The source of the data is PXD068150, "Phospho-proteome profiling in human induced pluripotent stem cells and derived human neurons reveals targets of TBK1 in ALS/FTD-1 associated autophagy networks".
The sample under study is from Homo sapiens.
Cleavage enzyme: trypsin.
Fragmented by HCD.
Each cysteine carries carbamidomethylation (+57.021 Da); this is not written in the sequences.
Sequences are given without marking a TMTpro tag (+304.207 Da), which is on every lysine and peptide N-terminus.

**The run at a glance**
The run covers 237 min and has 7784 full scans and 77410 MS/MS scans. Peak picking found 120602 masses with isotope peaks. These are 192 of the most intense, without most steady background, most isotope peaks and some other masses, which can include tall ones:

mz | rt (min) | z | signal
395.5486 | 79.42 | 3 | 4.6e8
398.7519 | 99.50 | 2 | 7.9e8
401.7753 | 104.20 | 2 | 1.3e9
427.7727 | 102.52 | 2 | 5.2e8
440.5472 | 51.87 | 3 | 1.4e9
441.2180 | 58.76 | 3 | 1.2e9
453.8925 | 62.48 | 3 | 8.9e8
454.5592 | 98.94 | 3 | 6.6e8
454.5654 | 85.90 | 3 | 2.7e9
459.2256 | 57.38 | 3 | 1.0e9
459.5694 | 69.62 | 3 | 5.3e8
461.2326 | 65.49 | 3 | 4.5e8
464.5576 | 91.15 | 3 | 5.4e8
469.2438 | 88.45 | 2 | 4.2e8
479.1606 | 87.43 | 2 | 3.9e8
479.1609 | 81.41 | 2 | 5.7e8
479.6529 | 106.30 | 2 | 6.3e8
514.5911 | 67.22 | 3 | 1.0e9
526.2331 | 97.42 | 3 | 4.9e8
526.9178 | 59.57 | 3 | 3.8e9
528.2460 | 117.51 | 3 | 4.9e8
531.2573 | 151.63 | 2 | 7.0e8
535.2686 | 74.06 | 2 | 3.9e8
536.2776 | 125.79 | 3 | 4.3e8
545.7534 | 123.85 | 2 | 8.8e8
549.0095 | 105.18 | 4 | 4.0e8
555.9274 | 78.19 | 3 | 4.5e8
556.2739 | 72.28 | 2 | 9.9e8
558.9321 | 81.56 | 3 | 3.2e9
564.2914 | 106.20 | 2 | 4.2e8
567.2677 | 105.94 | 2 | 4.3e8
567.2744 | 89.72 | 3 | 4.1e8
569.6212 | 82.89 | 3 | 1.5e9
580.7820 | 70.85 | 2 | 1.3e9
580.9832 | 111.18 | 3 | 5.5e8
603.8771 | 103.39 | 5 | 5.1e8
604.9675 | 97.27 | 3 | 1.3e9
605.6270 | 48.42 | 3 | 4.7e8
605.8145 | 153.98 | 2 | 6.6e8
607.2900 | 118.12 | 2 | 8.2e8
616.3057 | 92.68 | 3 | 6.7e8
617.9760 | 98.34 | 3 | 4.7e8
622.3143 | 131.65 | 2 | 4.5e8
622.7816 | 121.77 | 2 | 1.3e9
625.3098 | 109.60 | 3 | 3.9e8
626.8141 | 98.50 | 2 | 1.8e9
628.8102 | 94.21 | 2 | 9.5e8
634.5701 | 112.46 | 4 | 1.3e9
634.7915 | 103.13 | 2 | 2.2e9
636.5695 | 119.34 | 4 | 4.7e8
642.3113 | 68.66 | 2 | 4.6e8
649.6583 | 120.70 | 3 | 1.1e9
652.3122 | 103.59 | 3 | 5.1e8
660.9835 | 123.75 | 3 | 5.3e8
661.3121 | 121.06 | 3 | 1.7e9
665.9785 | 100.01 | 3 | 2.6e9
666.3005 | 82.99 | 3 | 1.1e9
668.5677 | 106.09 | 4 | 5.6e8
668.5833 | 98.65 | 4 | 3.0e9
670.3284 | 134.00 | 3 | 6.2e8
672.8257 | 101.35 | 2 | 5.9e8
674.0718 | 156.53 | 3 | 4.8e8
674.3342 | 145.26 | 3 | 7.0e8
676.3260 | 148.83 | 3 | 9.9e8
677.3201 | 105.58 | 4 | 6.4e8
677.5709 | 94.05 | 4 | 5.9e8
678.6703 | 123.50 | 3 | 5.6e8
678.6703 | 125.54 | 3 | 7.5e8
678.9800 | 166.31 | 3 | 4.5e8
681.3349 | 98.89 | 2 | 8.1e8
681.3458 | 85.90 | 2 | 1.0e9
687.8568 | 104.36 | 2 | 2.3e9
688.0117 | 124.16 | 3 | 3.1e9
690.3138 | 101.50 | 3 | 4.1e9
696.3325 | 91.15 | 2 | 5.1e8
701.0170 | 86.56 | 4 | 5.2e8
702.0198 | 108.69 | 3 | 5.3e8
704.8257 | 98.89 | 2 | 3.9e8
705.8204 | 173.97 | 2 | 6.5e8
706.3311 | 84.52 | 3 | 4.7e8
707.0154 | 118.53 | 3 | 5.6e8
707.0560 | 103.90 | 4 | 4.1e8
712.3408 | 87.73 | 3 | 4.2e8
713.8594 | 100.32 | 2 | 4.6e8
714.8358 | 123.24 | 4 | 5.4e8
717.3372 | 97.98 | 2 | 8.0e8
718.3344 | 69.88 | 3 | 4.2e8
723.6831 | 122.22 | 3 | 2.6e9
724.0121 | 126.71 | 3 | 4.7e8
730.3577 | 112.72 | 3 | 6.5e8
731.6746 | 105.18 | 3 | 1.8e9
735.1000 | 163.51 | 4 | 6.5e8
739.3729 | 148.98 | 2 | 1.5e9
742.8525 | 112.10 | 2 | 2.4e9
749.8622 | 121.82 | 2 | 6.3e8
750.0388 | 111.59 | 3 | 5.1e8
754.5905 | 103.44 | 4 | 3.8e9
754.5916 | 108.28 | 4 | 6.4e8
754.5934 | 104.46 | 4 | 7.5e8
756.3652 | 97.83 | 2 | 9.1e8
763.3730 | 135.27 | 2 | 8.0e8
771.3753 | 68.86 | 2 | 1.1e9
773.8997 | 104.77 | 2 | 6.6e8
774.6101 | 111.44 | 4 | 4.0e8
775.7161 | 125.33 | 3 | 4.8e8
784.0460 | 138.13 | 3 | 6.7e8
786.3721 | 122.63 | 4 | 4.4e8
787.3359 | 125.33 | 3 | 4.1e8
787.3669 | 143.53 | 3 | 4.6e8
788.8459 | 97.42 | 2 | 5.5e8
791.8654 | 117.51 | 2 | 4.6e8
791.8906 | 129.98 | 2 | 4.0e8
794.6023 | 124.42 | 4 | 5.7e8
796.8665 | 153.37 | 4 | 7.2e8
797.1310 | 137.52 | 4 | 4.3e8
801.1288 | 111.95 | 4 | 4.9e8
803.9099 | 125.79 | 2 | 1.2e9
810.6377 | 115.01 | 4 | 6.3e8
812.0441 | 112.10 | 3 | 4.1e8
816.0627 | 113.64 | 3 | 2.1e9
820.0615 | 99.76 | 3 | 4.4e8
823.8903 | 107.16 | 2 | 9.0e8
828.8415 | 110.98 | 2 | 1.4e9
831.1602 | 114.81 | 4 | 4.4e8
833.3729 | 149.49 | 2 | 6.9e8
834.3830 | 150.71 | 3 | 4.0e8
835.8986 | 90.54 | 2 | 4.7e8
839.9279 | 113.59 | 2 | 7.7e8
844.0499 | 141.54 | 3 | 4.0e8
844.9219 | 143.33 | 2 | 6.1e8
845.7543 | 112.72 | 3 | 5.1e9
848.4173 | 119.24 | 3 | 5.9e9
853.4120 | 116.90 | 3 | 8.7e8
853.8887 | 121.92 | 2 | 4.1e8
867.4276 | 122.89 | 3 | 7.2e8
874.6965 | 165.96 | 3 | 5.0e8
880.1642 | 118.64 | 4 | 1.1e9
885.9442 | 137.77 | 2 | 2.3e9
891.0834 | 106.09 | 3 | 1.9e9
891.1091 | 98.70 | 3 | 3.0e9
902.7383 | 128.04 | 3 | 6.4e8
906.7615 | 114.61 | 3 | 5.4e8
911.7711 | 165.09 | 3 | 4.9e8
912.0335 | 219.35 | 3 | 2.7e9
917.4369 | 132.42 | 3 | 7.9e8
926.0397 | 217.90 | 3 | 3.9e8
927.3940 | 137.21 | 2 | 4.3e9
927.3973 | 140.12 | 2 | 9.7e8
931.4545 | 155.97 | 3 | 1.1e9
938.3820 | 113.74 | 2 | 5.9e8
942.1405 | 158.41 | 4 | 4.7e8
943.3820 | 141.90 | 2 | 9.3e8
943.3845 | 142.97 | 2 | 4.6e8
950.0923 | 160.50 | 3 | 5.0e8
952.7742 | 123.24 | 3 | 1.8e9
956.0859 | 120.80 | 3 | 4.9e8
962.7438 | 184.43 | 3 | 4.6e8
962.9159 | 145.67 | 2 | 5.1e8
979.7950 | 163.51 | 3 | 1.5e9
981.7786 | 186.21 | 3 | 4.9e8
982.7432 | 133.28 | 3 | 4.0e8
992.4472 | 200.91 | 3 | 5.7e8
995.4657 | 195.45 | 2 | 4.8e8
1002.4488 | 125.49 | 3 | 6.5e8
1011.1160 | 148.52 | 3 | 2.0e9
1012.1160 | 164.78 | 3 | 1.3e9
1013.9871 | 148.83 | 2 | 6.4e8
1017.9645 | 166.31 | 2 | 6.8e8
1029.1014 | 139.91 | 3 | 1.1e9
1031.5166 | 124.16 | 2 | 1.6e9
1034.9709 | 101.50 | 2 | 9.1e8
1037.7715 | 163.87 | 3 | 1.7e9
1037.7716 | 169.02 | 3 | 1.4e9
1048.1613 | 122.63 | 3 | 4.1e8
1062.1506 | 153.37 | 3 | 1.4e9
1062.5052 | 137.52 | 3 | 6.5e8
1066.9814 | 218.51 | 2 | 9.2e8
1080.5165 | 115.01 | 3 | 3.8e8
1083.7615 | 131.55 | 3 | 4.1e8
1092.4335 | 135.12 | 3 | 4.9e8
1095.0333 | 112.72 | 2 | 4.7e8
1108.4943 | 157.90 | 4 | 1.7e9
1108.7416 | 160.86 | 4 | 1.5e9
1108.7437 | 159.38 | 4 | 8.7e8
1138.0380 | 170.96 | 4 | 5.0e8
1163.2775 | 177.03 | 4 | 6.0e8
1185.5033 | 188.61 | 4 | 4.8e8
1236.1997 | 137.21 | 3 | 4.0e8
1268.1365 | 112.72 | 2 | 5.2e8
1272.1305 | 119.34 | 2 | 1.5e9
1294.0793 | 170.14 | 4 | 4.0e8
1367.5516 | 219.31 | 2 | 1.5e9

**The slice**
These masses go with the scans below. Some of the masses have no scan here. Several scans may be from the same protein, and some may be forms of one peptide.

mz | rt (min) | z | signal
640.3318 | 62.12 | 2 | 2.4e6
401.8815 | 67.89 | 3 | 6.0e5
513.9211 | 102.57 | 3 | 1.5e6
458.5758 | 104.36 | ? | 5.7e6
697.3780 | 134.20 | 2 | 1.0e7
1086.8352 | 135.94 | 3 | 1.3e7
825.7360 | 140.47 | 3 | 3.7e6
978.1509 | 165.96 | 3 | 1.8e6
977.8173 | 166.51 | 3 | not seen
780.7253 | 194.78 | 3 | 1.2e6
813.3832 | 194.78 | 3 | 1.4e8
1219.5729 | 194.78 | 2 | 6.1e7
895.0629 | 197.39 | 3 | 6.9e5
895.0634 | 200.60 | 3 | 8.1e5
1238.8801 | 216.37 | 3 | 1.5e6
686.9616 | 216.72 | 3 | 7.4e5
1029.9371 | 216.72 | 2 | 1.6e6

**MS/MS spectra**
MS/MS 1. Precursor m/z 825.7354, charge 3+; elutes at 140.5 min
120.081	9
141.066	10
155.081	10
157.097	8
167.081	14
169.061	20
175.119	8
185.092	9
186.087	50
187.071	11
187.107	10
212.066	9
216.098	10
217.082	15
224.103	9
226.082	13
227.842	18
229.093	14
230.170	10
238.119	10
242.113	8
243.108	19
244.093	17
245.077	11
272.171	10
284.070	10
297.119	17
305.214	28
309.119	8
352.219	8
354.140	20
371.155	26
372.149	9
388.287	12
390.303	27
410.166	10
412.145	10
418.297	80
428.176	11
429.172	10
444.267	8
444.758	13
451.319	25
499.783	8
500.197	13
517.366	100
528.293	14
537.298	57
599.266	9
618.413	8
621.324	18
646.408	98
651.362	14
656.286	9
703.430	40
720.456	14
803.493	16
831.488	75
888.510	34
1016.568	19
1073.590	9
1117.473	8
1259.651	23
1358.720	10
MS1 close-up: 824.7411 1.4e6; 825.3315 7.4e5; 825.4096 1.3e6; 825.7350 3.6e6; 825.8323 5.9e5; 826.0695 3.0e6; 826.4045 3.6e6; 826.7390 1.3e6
Marked peaks: -
What it could be: not identified

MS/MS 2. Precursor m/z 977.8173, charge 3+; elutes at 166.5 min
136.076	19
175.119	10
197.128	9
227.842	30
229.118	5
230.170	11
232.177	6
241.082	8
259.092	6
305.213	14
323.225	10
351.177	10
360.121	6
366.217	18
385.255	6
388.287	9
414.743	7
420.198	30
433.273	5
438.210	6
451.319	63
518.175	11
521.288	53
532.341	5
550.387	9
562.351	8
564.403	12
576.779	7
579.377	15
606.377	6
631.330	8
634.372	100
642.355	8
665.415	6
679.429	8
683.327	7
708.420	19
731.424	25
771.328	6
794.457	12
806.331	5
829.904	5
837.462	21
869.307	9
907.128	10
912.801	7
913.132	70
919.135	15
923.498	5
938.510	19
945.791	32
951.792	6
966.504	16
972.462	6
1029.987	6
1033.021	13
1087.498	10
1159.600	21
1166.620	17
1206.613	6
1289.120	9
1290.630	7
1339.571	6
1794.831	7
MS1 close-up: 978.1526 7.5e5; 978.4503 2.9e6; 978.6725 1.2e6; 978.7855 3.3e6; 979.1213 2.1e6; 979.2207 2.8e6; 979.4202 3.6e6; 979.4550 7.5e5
Marked peaks: y1 +K = 451.319, y2 +Q = 579.377, y3 +E = 708.420, y4 +E = 837.462, y5 +T = 938.510, y7 +DL = 1166.620, b2 +TD = 521.288, b3 +L = 634.372, b4 +P = 731.424, y2-NH3 = 562.351, a3 = 606.377, cleaved tag = 305.213
What it could be: {"TDLPPPS[+79.9663]SESEQIDLTEEQK": "45%", "TDLPPPSS[+79.9663]ESEQIDLTEEQK": "30%", "TDLPPPSSES[+79.9663]EQIDLTEEQK": "15%"}
The site of the modification is ambiguous.
Protein: RecQ-like DNA helicase BLM (BLM, P54132)

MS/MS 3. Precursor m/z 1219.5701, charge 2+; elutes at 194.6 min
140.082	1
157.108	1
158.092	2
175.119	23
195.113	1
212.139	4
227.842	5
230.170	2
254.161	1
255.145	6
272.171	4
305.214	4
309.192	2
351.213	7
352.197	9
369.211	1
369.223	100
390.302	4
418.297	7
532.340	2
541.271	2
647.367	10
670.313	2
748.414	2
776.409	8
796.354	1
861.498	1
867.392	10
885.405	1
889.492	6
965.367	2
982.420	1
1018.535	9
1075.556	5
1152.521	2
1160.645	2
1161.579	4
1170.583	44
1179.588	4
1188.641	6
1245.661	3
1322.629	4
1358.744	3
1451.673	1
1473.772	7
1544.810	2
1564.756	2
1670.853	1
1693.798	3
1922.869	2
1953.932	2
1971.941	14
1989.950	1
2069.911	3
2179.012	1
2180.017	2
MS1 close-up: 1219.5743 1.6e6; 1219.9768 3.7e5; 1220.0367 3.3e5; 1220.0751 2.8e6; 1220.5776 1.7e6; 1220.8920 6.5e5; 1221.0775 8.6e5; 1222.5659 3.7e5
Marked peaks: y1 +R = 175.119, y2 +P = 272.171, y3 +P = 369.223, y5 +GD = 541.271, y6 +E = 670.313, y9 +AGS[+79.9663] = 965.367, b1 +I = 418.297, b2 +N = 532.340, b3 +D = 647.367, b4 +E = 776.409, b5 +L = 889.492, b6 +E = 1018.535, b7 +G = 1075.556, b8 +L = 1188.641, b9 +G = 1245.661, b10 +L = 1358.744, b11 +D = 1473.772, b12 +A = 1544.810, b17 = 2069.911, y1-H2O = 157.108, y1-NH3 = 158.092, y2-H2O = 254.161, y2-NH3 = 255.145, y3-H2O = 351.213, y3-NH3 = 352.197, y8-H3PO4 = 796.354, y9-H3PO4 = 867.392, y10-H3PO4 = 982.420, y12-H3PO4 = 1152.521, y14-H3PO4 = 1322.629, y15-H3PO4 = 1451.673, y16-H3PO4 = 1564.756, y17-H3PO4 = 1693.798, y19-H3PO4 = 1922.869, b14-H3PO4 = 1670.853, b17-H3PO4 = 1971.941, a1 = 390.302, a4 = 748.414, a5 = 861.498, a8 = 1160.645, precursor-H3PO4++ = 1170.583, int. PP = 195.113, cleaved tag = 305.214
What it could be: {"INDELEGLGLDAGS[+79.9663]EGDPPR": "99%"}
Protein: BEN domain-containing protein 3 (BEND3, Q5T5X7)

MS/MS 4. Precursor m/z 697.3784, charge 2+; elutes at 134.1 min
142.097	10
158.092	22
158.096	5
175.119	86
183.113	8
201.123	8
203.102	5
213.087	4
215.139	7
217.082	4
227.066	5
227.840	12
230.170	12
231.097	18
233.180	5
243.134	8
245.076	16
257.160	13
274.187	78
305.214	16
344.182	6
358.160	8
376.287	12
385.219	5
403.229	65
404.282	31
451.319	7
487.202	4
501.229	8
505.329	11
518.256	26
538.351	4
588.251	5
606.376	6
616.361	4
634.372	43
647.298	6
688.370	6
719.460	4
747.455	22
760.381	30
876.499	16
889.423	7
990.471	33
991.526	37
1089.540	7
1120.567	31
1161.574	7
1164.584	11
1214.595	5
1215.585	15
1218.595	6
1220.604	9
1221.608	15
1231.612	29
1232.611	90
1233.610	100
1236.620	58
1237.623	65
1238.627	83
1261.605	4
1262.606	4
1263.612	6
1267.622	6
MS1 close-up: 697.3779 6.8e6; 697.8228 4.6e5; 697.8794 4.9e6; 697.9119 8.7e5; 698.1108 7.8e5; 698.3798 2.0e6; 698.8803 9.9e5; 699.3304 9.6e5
Marked peaks: y1 +R = 175.119, y2 +V = 274.187, y3 +E = 403.229, y4 +D = 518.256, y5 +E = 647.298, y6 +L = 760.381, y7 +E = 889.423, y8 +T = 990.471, b1 +V = 404.282, b2 +T = 505.329, b3 +E = 634.372, b4 +L = 747.455, b5 +E = 876.499, b6 +D = 991.526, b7 +E = 1120.567, y1-NH3 = 158.092, y2-NH3 = 257.160, y3-H2O = 385.219, y4-NH3 = 501.229, b3-H2O = 616.361, a1 = 376.287, a3 = 606.376, a4 = 719.460, precursor-H2O++ = 688.370, int. TE-CO = 203.102, int. TE-H2O = 213.087, int. EL-CO = 215.139, int. ED-CO = 217.082, int. ED-H2O = 227.066, int. TE = 231.097, int. EL = 243.134, int. ED = 245.076, int. TEL = 344.182, int. LED = 358.160, int. ELED = 487.202, cleaved tag = 305.214
What it could be: {"VTELEDEVR": "99%"}
Protein: WD repeat-containing protein 18 (WDR18, Q9BV38)

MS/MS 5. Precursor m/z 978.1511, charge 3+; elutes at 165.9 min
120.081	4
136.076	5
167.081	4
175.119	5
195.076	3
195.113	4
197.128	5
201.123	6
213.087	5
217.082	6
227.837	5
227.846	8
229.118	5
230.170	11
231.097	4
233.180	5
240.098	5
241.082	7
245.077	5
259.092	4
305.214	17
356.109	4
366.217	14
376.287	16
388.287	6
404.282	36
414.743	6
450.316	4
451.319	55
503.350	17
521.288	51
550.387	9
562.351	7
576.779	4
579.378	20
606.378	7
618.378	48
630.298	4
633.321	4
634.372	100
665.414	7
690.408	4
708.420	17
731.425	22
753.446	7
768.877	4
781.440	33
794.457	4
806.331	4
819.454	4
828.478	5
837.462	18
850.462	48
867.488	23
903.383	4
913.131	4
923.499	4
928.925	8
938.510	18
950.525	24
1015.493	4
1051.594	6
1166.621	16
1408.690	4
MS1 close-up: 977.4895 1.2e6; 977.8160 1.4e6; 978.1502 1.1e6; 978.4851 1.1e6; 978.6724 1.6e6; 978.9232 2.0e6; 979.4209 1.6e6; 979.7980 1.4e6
Marked peaks: y1 +K = 451.319, y2 +Q = 579.378, y3 +E = 708.420, y4 +E = 837.462, y5 +T = 938.510, y6 +L = 1051.594, y7 +D = 1166.621, b2 +TD = 521.288, b3 +L = 634.372, b4 +P = 731.425, b5 +P = 828.478, y2-NH3 = 562.351, y3-H2O = 690.408, y4-H2O = 819.454, a3 = 606.378, int. PP = 195.113, int. DL-CO = 201.123, int. TE-H2O = 213.087, int. SE = 217.082, int. DL = 229.118, int. TE = 231.097, int. EE-H2O = 241.082, int. EE = 259.092, cleaved tag = 305.214
What it could be: {"TDLPPPS[+79.9663]SESEQIDLTEEQK via the M+1 peak": "55%", "TDLPPPSS[+79.9663]ESEQIDLTEEQK via the M+1 peak": "30%", "TDLPPPSSES[+79.9663]EQIDLTEEQK via the M+1 peak": "15%"}
The site of the modification is ambiguous.
Protein: RecQ-like DNA helicase BLM (BLM, P54132)

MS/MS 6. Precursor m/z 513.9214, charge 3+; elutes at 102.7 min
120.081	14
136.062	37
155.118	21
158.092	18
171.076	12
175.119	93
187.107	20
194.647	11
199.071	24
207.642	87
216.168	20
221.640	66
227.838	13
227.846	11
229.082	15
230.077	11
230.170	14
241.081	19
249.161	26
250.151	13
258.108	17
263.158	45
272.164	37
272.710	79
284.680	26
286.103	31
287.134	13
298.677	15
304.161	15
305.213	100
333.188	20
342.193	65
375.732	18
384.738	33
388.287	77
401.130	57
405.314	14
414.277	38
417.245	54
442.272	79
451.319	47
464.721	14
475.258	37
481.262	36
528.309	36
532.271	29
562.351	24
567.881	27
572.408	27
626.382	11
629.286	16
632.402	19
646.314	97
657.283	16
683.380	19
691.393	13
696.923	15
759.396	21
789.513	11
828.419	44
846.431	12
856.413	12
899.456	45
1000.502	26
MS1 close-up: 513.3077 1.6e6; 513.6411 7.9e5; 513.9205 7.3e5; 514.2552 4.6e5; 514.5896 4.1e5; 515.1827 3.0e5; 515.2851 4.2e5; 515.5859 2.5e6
Marked peaks: y1 +R = 175.119, y2 +E = 304.161, y3 +L = 417.245, y4 +D = 532.271, y5 +N = 646.314, y6 +I = 759.396, b1 +H = 442.272, b1++ = 221.640, b2++ +T = 272.164, y1-NH3 = 158.092, y2-NH3 = 287.134, y5-NH3 = 629.286, y7-H3PO4 = 828.419, y8-H3PO4 = 899.456, y9-H3PO4 = 1000.502, b2-H2O++ = 263.158, b3-H2O++ = 298.677, b4-H3PO4 = 683.380, b4-H3PO4++ = 342.193, a1 = 414.277, precursor-H3PO4+++ = 481.262, int. ND = 230.077, cleaved tag = 305.213
What it could be: {"HTAS[+79.9663]INDLER": "60%", "HT[+79.9663]ASINDLER": "40%"}
The site of the modification is ambiguous.
Protein: RecQ-like DNA helicase BLM (BLM, P54132)

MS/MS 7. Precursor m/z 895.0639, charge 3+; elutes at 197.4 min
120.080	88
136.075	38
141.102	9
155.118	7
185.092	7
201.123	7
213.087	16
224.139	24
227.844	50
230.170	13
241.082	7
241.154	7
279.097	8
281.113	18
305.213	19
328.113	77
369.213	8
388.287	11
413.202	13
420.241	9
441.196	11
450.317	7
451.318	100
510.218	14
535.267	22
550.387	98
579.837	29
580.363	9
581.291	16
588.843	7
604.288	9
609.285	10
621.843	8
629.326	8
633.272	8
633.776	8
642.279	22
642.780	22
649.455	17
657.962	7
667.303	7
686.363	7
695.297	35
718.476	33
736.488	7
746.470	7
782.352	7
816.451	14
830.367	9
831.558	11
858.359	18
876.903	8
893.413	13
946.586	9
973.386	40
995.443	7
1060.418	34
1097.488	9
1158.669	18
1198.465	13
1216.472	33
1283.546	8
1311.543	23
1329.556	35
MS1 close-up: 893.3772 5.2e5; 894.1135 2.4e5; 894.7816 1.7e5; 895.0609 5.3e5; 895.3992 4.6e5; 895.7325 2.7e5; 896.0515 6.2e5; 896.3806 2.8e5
Marked peaks: y1 +K = 451.318, y2 +V = 550.387, y3 +V = 649.455, y4 +S[+79.9663] = 816.451, b1 +D = 420.241, b2 +D = 535.267, b3 +C = 695.297, b4 +Y = 858.359, b5 +D = 973.386, b6 +S = 1060.418, y4-H3PO4 = 718.476, y5-H3PO4 = 831.558, y6-H3PO4 = 946.586, y8-H3PO4 = 1158.669, y8-H3PO4++ = 579.837, b8-H3PO4 = 1216.472, b9-H3PO4 = 1329.556, a3 = 667.303, a4 = 830.367, int. PD-CO = 185.092, int. PD = 213.087, int. YD = 279.097, int. PDD = 328.113, int. LPDD = 441.196, immonium Y = 136.075, cleaved tag = 305.213
What it could be: {"DDCYDSSS[+79.9663]LPDDIS[+79.9663]VVK": "50%", "DDCYDSS[+79.9663]SLPDDIS[+79.9663]VVK": "45%"}
The site of the modification is ambiguous.
Protein: BEN domain-containing protein 3 (BEND3, Q5T5X7)

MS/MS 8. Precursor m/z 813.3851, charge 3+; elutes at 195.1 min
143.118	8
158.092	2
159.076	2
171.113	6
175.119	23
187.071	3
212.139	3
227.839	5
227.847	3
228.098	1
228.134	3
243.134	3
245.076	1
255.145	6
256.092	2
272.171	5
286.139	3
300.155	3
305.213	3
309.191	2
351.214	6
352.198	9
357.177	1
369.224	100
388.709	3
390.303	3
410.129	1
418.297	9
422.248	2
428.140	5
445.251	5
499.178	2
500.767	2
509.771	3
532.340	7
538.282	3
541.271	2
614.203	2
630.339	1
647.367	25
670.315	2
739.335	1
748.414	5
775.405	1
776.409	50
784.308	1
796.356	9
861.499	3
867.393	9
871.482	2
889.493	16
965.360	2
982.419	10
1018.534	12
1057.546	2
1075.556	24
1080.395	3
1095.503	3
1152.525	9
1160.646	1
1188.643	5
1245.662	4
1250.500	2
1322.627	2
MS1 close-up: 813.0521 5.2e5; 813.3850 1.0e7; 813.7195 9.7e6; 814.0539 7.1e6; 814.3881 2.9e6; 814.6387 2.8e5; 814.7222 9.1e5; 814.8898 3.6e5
Same neutral mass as scan 3, at another charge. The peaks in common include scan 3's b7, b8, b9, y1, y2, y3, y5 and y6.
Marked peaks: y1 +R = 175.119, y2 +P = 272.171, y3 +P = 369.224, y5 +GD = 541.271, y6 +E = 670.315, y10 = 1080.395, y12 +GL = 1250.500, b1 +I = 418.297, b2 +N = 532.340, b3 +D = 647.367, b4 +E = 776.409, b5 +L = 889.493, b6 +E = 1018.534, b7 +G = 1075.556, b8 +L = 1188.643, b9 +G = 1245.662, y1-NH3 = 158.092, y2-NH3 = 255.145, y3-H2O = 351.214, y3-NH3 = 352.198, y7-H3PO4 = 739.335, y8-H3PO4 = 796.356, y9-H3PO4 = 867.393, y10-H3PO4 = 982.419, y11-H3PO4 = 1095.503, y12-H3PO4 = 1152.525, y14-H3PO4 = 1322.627, b3-NH3 = 630.339, b5-H2O = 871.482, b7-H2O = 1057.546, a1 = 390.303, a4 = 748.414, a5 = 861.499, a8 = 1160.646, int. GL-CO = 143.118, int. EG-CO = 159.076, int. GL = 171.113, int. EG = 187.071, int. GLG = 228.134, int. EL = 243.134, int. DE = 245.076, int. GLD = 286.139, int. LEG = 300.155, int. EGLG = 357.177, cleaved tag = 305.213
What it could be: {"INDELEGLGLDAGS[+79.9663]EGDPPR": "99%"}
Protein: BEN domain-containing protein 3 (BEND3, Q5T5X7)

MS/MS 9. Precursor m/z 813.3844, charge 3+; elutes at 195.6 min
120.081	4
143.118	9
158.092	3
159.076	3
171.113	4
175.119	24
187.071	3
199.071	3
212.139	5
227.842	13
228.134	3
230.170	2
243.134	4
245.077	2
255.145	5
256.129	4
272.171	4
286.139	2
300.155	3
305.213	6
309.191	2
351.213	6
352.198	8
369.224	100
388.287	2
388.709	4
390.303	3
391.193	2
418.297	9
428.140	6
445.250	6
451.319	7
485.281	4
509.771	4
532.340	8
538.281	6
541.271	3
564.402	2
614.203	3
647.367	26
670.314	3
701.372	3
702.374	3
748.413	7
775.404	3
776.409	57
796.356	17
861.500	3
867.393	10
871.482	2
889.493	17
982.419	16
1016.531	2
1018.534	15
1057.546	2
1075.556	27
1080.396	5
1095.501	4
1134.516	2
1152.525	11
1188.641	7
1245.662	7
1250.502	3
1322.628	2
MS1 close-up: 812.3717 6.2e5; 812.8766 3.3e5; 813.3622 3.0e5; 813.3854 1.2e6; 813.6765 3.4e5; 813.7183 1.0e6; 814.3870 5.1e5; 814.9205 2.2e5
The same precursor as scan 8. Shared peaks include that scan's b9, y1, y2, y3, y5, y6, y10 and y12.
Marked peaks: y1 +R = 175.119, y2 +P = 272.171, y3 +P = 369.224, y5 +GD = 541.271, y6 +E = 670.314, y10 = 1080.396, y12 +GL = 1250.502, b1 +I = 418.297, b2 +N = 532.340, b3 +D = 647.367, b4 +E = 776.409, b5 +L = 889.493, b6 +E = 1018.534, b7 +G = 1075.556, b8 +L = 1188.641, b9 +G = 1245.662, y1-NH3 = 158.092, y2-NH3 = 255.145, y3-H2O = 351.213, y3-NH3 = 352.198, y8-H3PO4 = 796.356, y9-H3PO4 = 867.393, y10-H3PO4 = 982.419, y11-H3PO4 = 1095.501, y12-H3PO4 = 1152.525, y14-H3PO4 = 1322.628, b5-H2O = 871.482, b7-H2O = 1057.546, a1 = 390.303, a4 = 748.413, a5 = 861.500, int. GL-CO = 143.118, int. EG-CO = 159.076, int. GL = 171.113, int. EG = 187.071, int. GLG = 228.134, int. EL = 243.134, int. DE = 245.077, int. GLD = 286.139, int. LEG = 300.155, cleaved tag = 305.213
What it could be: {"INDELEGLGLDAGS[+79.9663]EGDPPR": "99%"}
Protein: BEN domain-containing protein 3 (BEND3, Q5T5X7)

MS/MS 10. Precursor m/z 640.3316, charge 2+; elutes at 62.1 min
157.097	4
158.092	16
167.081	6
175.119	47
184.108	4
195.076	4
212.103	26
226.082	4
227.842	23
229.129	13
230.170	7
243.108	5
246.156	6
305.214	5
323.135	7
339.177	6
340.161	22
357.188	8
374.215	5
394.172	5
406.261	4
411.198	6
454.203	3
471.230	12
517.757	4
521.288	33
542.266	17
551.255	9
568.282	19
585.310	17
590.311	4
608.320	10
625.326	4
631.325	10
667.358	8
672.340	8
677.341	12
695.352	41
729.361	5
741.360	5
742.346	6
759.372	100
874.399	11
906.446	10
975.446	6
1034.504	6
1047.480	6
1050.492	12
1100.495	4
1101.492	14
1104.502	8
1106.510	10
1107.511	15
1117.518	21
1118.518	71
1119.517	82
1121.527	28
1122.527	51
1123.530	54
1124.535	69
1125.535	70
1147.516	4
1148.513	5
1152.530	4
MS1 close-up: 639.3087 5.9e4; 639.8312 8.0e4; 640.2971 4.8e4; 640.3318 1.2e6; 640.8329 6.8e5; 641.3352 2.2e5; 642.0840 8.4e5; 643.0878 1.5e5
Marked peaks: y1 +R = 175.119, y2 +A = 246.156, y3 +Q = 374.215, y5 +PN = 585.310, y6 +S = 672.340, y7 +S = 759.372, y8 +D = 874.399, b1 +T = 406.261, b2 +D = 521.288, b3 +S = 608.320, b4 +S = 695.352, b6 +PN = 906.446, b7 +Q = 1034.504, y1-NH3 = 158.092, y2-NH3 = 229.129, y3-NH3 = 357.188, y4-NH3 = 471.230, y5-NH3 = 568.282, y7-H2O = 741.360, y7-NH3 = 742.346, b3-H2O = 590.311, b4-H2O = 677.341, a4 = 667.358, precursor-H2O++ = 631.325, int. PNQ = 340.161, int. PNQA = 411.198, cleaved tag = 305.214
What it could be: {"TDSSPNQAR": "99%"}
Protein: Polypyrimidine tract-binding protein 1 (PTBP1, P26599)

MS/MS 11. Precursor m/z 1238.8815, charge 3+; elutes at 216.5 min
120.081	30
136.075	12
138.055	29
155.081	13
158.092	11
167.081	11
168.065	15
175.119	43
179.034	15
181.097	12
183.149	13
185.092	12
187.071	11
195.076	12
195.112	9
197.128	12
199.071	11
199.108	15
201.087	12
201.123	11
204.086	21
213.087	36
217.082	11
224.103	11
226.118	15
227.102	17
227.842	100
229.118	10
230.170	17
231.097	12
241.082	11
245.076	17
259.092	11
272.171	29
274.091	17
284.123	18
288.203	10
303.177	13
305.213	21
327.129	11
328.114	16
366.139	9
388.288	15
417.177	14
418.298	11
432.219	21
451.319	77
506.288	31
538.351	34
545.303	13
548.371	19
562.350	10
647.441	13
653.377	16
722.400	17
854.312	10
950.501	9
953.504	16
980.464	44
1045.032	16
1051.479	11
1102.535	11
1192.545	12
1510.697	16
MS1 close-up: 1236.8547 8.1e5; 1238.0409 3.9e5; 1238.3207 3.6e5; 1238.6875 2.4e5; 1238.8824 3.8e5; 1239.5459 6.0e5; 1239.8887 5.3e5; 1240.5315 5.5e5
Marked peaks: -
What it could be: unidentified

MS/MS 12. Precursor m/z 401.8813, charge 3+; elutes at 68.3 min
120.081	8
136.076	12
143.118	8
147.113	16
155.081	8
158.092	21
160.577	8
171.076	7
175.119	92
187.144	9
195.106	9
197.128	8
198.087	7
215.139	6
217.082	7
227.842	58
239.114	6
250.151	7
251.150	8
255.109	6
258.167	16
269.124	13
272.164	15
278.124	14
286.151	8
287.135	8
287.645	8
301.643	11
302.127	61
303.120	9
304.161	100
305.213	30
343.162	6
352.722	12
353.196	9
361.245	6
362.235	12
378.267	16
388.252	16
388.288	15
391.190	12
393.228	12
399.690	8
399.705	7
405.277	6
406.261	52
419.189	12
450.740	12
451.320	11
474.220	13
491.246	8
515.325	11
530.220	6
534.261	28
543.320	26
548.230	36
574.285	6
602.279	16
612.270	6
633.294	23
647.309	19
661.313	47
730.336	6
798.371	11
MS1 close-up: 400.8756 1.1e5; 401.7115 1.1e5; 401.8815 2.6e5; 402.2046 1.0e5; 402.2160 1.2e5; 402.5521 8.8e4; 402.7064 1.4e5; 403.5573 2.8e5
Marked peaks: y1 +R = 175.119, y2 +E = 304.161, y3 +D = 419.189, y4 +E = 548.230, y5 +L = 661.313, y6 +H = 798.371, y6++ = 399.690, b1 +T = 406.261, b2 +H = 543.320, b2++ = 272.164, b4++ +LE = 393.228, b5++ +D = 450.740, y1-NH3 = 158.092, y2-H2O = 286.151, y2-NH3 = 287.135, y4-H2O = 530.220, a1 = 378.267, a2 = 515.325, int. HL = 251.150, cleaved tag = 305.213
What it could be: {"THLEDER": "99%"}
Protein: RecQ-like DNA helicase BLM (BLM, P54132)

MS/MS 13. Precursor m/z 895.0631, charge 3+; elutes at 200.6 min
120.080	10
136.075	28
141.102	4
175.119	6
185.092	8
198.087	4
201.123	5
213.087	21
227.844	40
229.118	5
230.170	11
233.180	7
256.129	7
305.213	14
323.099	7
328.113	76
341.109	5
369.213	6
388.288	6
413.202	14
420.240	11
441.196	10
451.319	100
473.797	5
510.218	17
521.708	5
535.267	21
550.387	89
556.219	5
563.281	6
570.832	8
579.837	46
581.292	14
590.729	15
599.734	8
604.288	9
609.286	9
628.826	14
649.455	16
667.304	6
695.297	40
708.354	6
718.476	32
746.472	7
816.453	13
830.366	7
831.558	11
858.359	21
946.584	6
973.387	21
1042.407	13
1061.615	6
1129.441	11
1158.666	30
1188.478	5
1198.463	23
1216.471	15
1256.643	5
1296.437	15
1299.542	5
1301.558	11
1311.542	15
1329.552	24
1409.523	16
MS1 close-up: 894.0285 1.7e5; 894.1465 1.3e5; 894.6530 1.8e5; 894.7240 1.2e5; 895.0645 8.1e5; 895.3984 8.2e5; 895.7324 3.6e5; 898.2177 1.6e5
Marked peaks: y1 +K = 451.319, y2 +V = 550.387, y3 +V = 649.455, y4 +S[+79.9663] = 816.453, y8 = 1256.643, y8++ = 628.826, b1 +D = 420.240, b2 +D = 535.267, b3 +C = 695.297, b4 +Y = 858.359, b5 +D = 973.387, y4-H3PO4 = 718.476, y5-H3PO4 = 831.558, y6-H3PO4 = 946.584, y6-H3PO4++ = 473.797, y7-H3PO4 = 1061.615, y8-H3PO4 = 1158.666, y8-H3PO4++ = 579.837, b6-H3PO4 = 1042.407, b7-H3PO4 = 1129.441, b8-H3PO4 = 1216.471, b8-H2O = 1296.437, b9-H3PO4 = 1329.552, b9-H2O = 1409.523, a3 = 667.304, a4 = 830.366, int. PD-CO = 185.092, int. SL = 201.123, int. PD = 213.087, int. DI = 229.118, int. PDD = 328.113, int. SLPD = 413.202, int. LPDD = 441.196, immonium Y = 136.075, cleaved tag = 305.213
What it could be: {"DDCYDS[+79.9663]SSLPDDIS[+79.9663]VVK": "95%"}
Protein: BEN domain-containing protein 3 (BEND3, Q5T5X7)

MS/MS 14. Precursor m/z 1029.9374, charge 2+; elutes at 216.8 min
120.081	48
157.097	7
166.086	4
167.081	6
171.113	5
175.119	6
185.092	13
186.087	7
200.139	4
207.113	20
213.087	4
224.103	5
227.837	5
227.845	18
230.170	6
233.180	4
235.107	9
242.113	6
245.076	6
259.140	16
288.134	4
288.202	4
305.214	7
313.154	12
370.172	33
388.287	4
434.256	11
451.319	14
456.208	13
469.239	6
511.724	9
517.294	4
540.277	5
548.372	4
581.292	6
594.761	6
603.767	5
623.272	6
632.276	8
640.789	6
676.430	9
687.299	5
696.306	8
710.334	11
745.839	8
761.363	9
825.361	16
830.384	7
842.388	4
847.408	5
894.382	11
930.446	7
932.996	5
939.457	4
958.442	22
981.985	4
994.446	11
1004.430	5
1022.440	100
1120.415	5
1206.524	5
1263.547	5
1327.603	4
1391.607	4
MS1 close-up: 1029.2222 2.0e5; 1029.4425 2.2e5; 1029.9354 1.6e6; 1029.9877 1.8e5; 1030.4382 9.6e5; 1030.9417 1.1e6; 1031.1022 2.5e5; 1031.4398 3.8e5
Marked peaks: y1 +F = 166.086, y2 +F = 313.154, y9 = 939.457, b1 +E = 434.256, b2 +M[+15.9949] = 581.292, b3 +E = 710.334, b4 +D = 825.361, b6 +S[+79.9663]Q = 1120.415, b2-CH4SO = 517.294, b4-CH4SO = 761.363, b5-H3PO4 = 894.382, b6-H3PO4 = 1022.440, b8-H3PO4 = 1206.524, b9-H3PO4 = 1263.547, b10-H3PO4 = 1391.607, int. PSG-H2O = 224.103, int. PSG = 242.113, int. QPSG = 370.172, int. PSGQV = 469.239, int. PSGQVA = 540.277, immonium F = 120.081, cleaved tag = 305.214
What it could be: {"EM[+15.9949]EDS[+79.9663]QPSGQVASFF": "99%"}
Protein: BEN domain-containing protein 3 (BEND3, Q5T5X7)

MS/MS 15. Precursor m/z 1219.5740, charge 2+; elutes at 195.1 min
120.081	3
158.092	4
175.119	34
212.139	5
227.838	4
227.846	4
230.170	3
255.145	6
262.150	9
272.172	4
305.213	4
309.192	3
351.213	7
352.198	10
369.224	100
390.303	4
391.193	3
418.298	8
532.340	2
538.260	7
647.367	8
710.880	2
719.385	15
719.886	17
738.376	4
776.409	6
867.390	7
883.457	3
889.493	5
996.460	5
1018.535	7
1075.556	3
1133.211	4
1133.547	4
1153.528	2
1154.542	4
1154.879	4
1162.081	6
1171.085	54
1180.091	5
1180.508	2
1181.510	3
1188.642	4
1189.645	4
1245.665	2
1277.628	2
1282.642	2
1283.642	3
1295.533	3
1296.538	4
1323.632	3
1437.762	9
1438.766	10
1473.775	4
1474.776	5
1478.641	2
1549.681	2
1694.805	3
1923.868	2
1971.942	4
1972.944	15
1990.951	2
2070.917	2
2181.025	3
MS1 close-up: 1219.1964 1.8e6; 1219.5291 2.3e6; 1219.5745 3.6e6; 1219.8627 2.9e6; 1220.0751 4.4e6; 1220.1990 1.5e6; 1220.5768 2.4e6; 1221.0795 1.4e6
The same neutral mass as scan 8, in a different charge state and at about the same time. Recurring here: that scan's b5, b6, b7, b8, b9, y1, y2 and y3.
Marked peaks: y1 +R = 175.119, y2 +P = 272.172, y3 +P = 369.224, b1 +I = 418.298, b2 +N = 532.340, b3 +D = 647.367, b4 +E = 776.409, b5 +L = 889.493, b6 +E = 1018.535, b7 +G = 1075.556, b8 +L = 1188.642, b9 +G = 1245.665, b11 +LD = 1473.775, y1-NH3 = 158.092, y2-NH3 = 255.145, y3-H2O = 351.213, y3-NH3 = 352.198, y9-H3PO4 = 867.390, b17-H3PO4 = 1971.942, a1 = 390.303, cleaved tag = 305.213, b8 isotope = 1189.645, b11 isotope = 1474.776
What it could be: {"INDELEGLGLDAGS[+79.9663]EGDPPR": "99%"}
Protein: BEN domain-containing protein 3 (BEND3, Q5T5X7)

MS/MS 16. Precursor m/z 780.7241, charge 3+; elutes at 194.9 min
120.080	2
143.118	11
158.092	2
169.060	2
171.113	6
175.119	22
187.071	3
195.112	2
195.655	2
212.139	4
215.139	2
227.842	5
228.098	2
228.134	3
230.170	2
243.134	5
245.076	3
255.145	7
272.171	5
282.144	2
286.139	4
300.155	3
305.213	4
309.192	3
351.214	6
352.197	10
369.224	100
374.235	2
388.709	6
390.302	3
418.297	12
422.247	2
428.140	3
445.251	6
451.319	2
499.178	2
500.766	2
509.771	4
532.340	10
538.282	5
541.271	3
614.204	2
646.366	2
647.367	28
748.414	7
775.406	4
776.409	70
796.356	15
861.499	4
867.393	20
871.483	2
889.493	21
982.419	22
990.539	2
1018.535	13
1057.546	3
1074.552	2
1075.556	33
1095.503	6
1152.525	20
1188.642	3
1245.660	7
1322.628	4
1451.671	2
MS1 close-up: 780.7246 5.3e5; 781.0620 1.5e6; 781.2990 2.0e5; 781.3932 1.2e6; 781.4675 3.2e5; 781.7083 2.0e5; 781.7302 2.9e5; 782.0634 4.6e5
Compared with scan 3, the neutral mass is about 97.98 Da lighter. The peaks in common include that scan's b6, b7, b8, b9, y1, y2, y3 and y5. Shifted by that mass: that scan's y9 to 867.393.
Marked peaks: y1 +R = 175.119, y2 +P = 272.171, y3 +P = 369.224, y5 +GD = 541.271, y8 +GS[-18.0106]E = 796.356, y9 +A = 867.393, y10 +D = 982.419, y11 +L = 1095.503, y12 +G = 1152.525, y14 +GL = 1322.628, y15 +E = 1451.671, b1 +I = 418.297, b2 +N = 532.340, b3 +D = 647.367, b4 +E = 776.409, b5 +L = 889.493, b6 +E = 1018.535, b7 +G = 1075.556, b8 +L = 1188.642, b9 +G = 1245.660, y1-NH3 = 158.092, y2-NH3 = 255.145, y3-H2O = 351.214, y3-NH3 = 352.197, b5-H2O = 871.483, b7-H2O = 1057.546, a1 = 390.302, a4 = 748.414, a5 = 861.499, a6 = 990.539, int. GL-CO = 143.118, int. EG-H2O = 169.060, int. GL = 171.113, int. EG = 187.071, int. PP = 195.112, int. EL-CO = 215.139, int. GLG = 228.134, int. EL = 243.134, int. DE = 245.076, int. LEG-H2O = 282.144, int. GLD = 286.139, int. LEG = 300.155, cleaved tag = 305.213
What it could be: {"INDELEGLGLDAGS[-18.0106]EGDPPR": "85%", "none of these": "15%"}
Protein: BEN domain-containing protein 3 (BEND3, Q5T5X7)

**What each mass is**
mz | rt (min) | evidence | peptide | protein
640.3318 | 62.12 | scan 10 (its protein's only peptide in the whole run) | TDSSPNQAR | PTBP1 (rests on one peptide)
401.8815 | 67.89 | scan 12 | THLEDER | BLM
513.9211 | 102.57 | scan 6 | HTAS[+79.9663]INDLER (site uncertain) | BLM
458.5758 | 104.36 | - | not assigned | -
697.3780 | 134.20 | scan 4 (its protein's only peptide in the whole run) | VTELEDEVR | WDR18 (rests on one peptide)
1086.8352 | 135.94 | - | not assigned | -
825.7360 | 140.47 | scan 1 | not assigned | -
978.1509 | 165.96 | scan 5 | TDLPPPS[+79.9663]SESEQIDLTEEQK via the M+1 peak (site uncertain) | BLM
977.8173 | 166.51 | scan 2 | TDLPPPS[+79.9663]SESEQIDLTEEQK (site uncertain) | BLM
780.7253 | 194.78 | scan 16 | INDELEGLGLDAGS[-18.0106]EGDPPR | BEND3
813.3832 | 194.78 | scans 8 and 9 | INDELEGLGLDAGS[+79.9663]EGDPPR | BEND3
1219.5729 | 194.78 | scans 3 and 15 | INDELEGLGLDAGS[+79.9663]EGDPPR | BEND3
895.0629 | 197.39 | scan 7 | DDCYDSSS[+79.9663]LPDDIS[+79.9663]VVK (site uncertain) | BEND3
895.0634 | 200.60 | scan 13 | DDCYDS[+79.9663]SSLPDDIS[+79.9663]VVK | BEND3
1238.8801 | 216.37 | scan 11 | not assigned | -
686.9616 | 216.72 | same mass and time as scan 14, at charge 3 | EM[+15.9949]EDS[+79.9663]QPSGQVASFF | BEND3
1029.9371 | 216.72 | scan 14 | EM[+15.9949]EDS[+79.9663]QPSGQVASFF | BEND3

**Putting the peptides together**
- Scans 2, 5, 6 and 12: 3 peptides of RecQ-like DNA helicase BLM (BLM, P54132). These scans cover residues 206-225, 260-266 and 536-545 of its 1417 residues.
- Scans 3, 7, 8, 9, 13, 14, 15 and 16: 3 peptides of BEN domain-containing protein 3 (BEND3, Q5T5X7). These scans cover residues 344-358 and 476-512 of its 828 residues.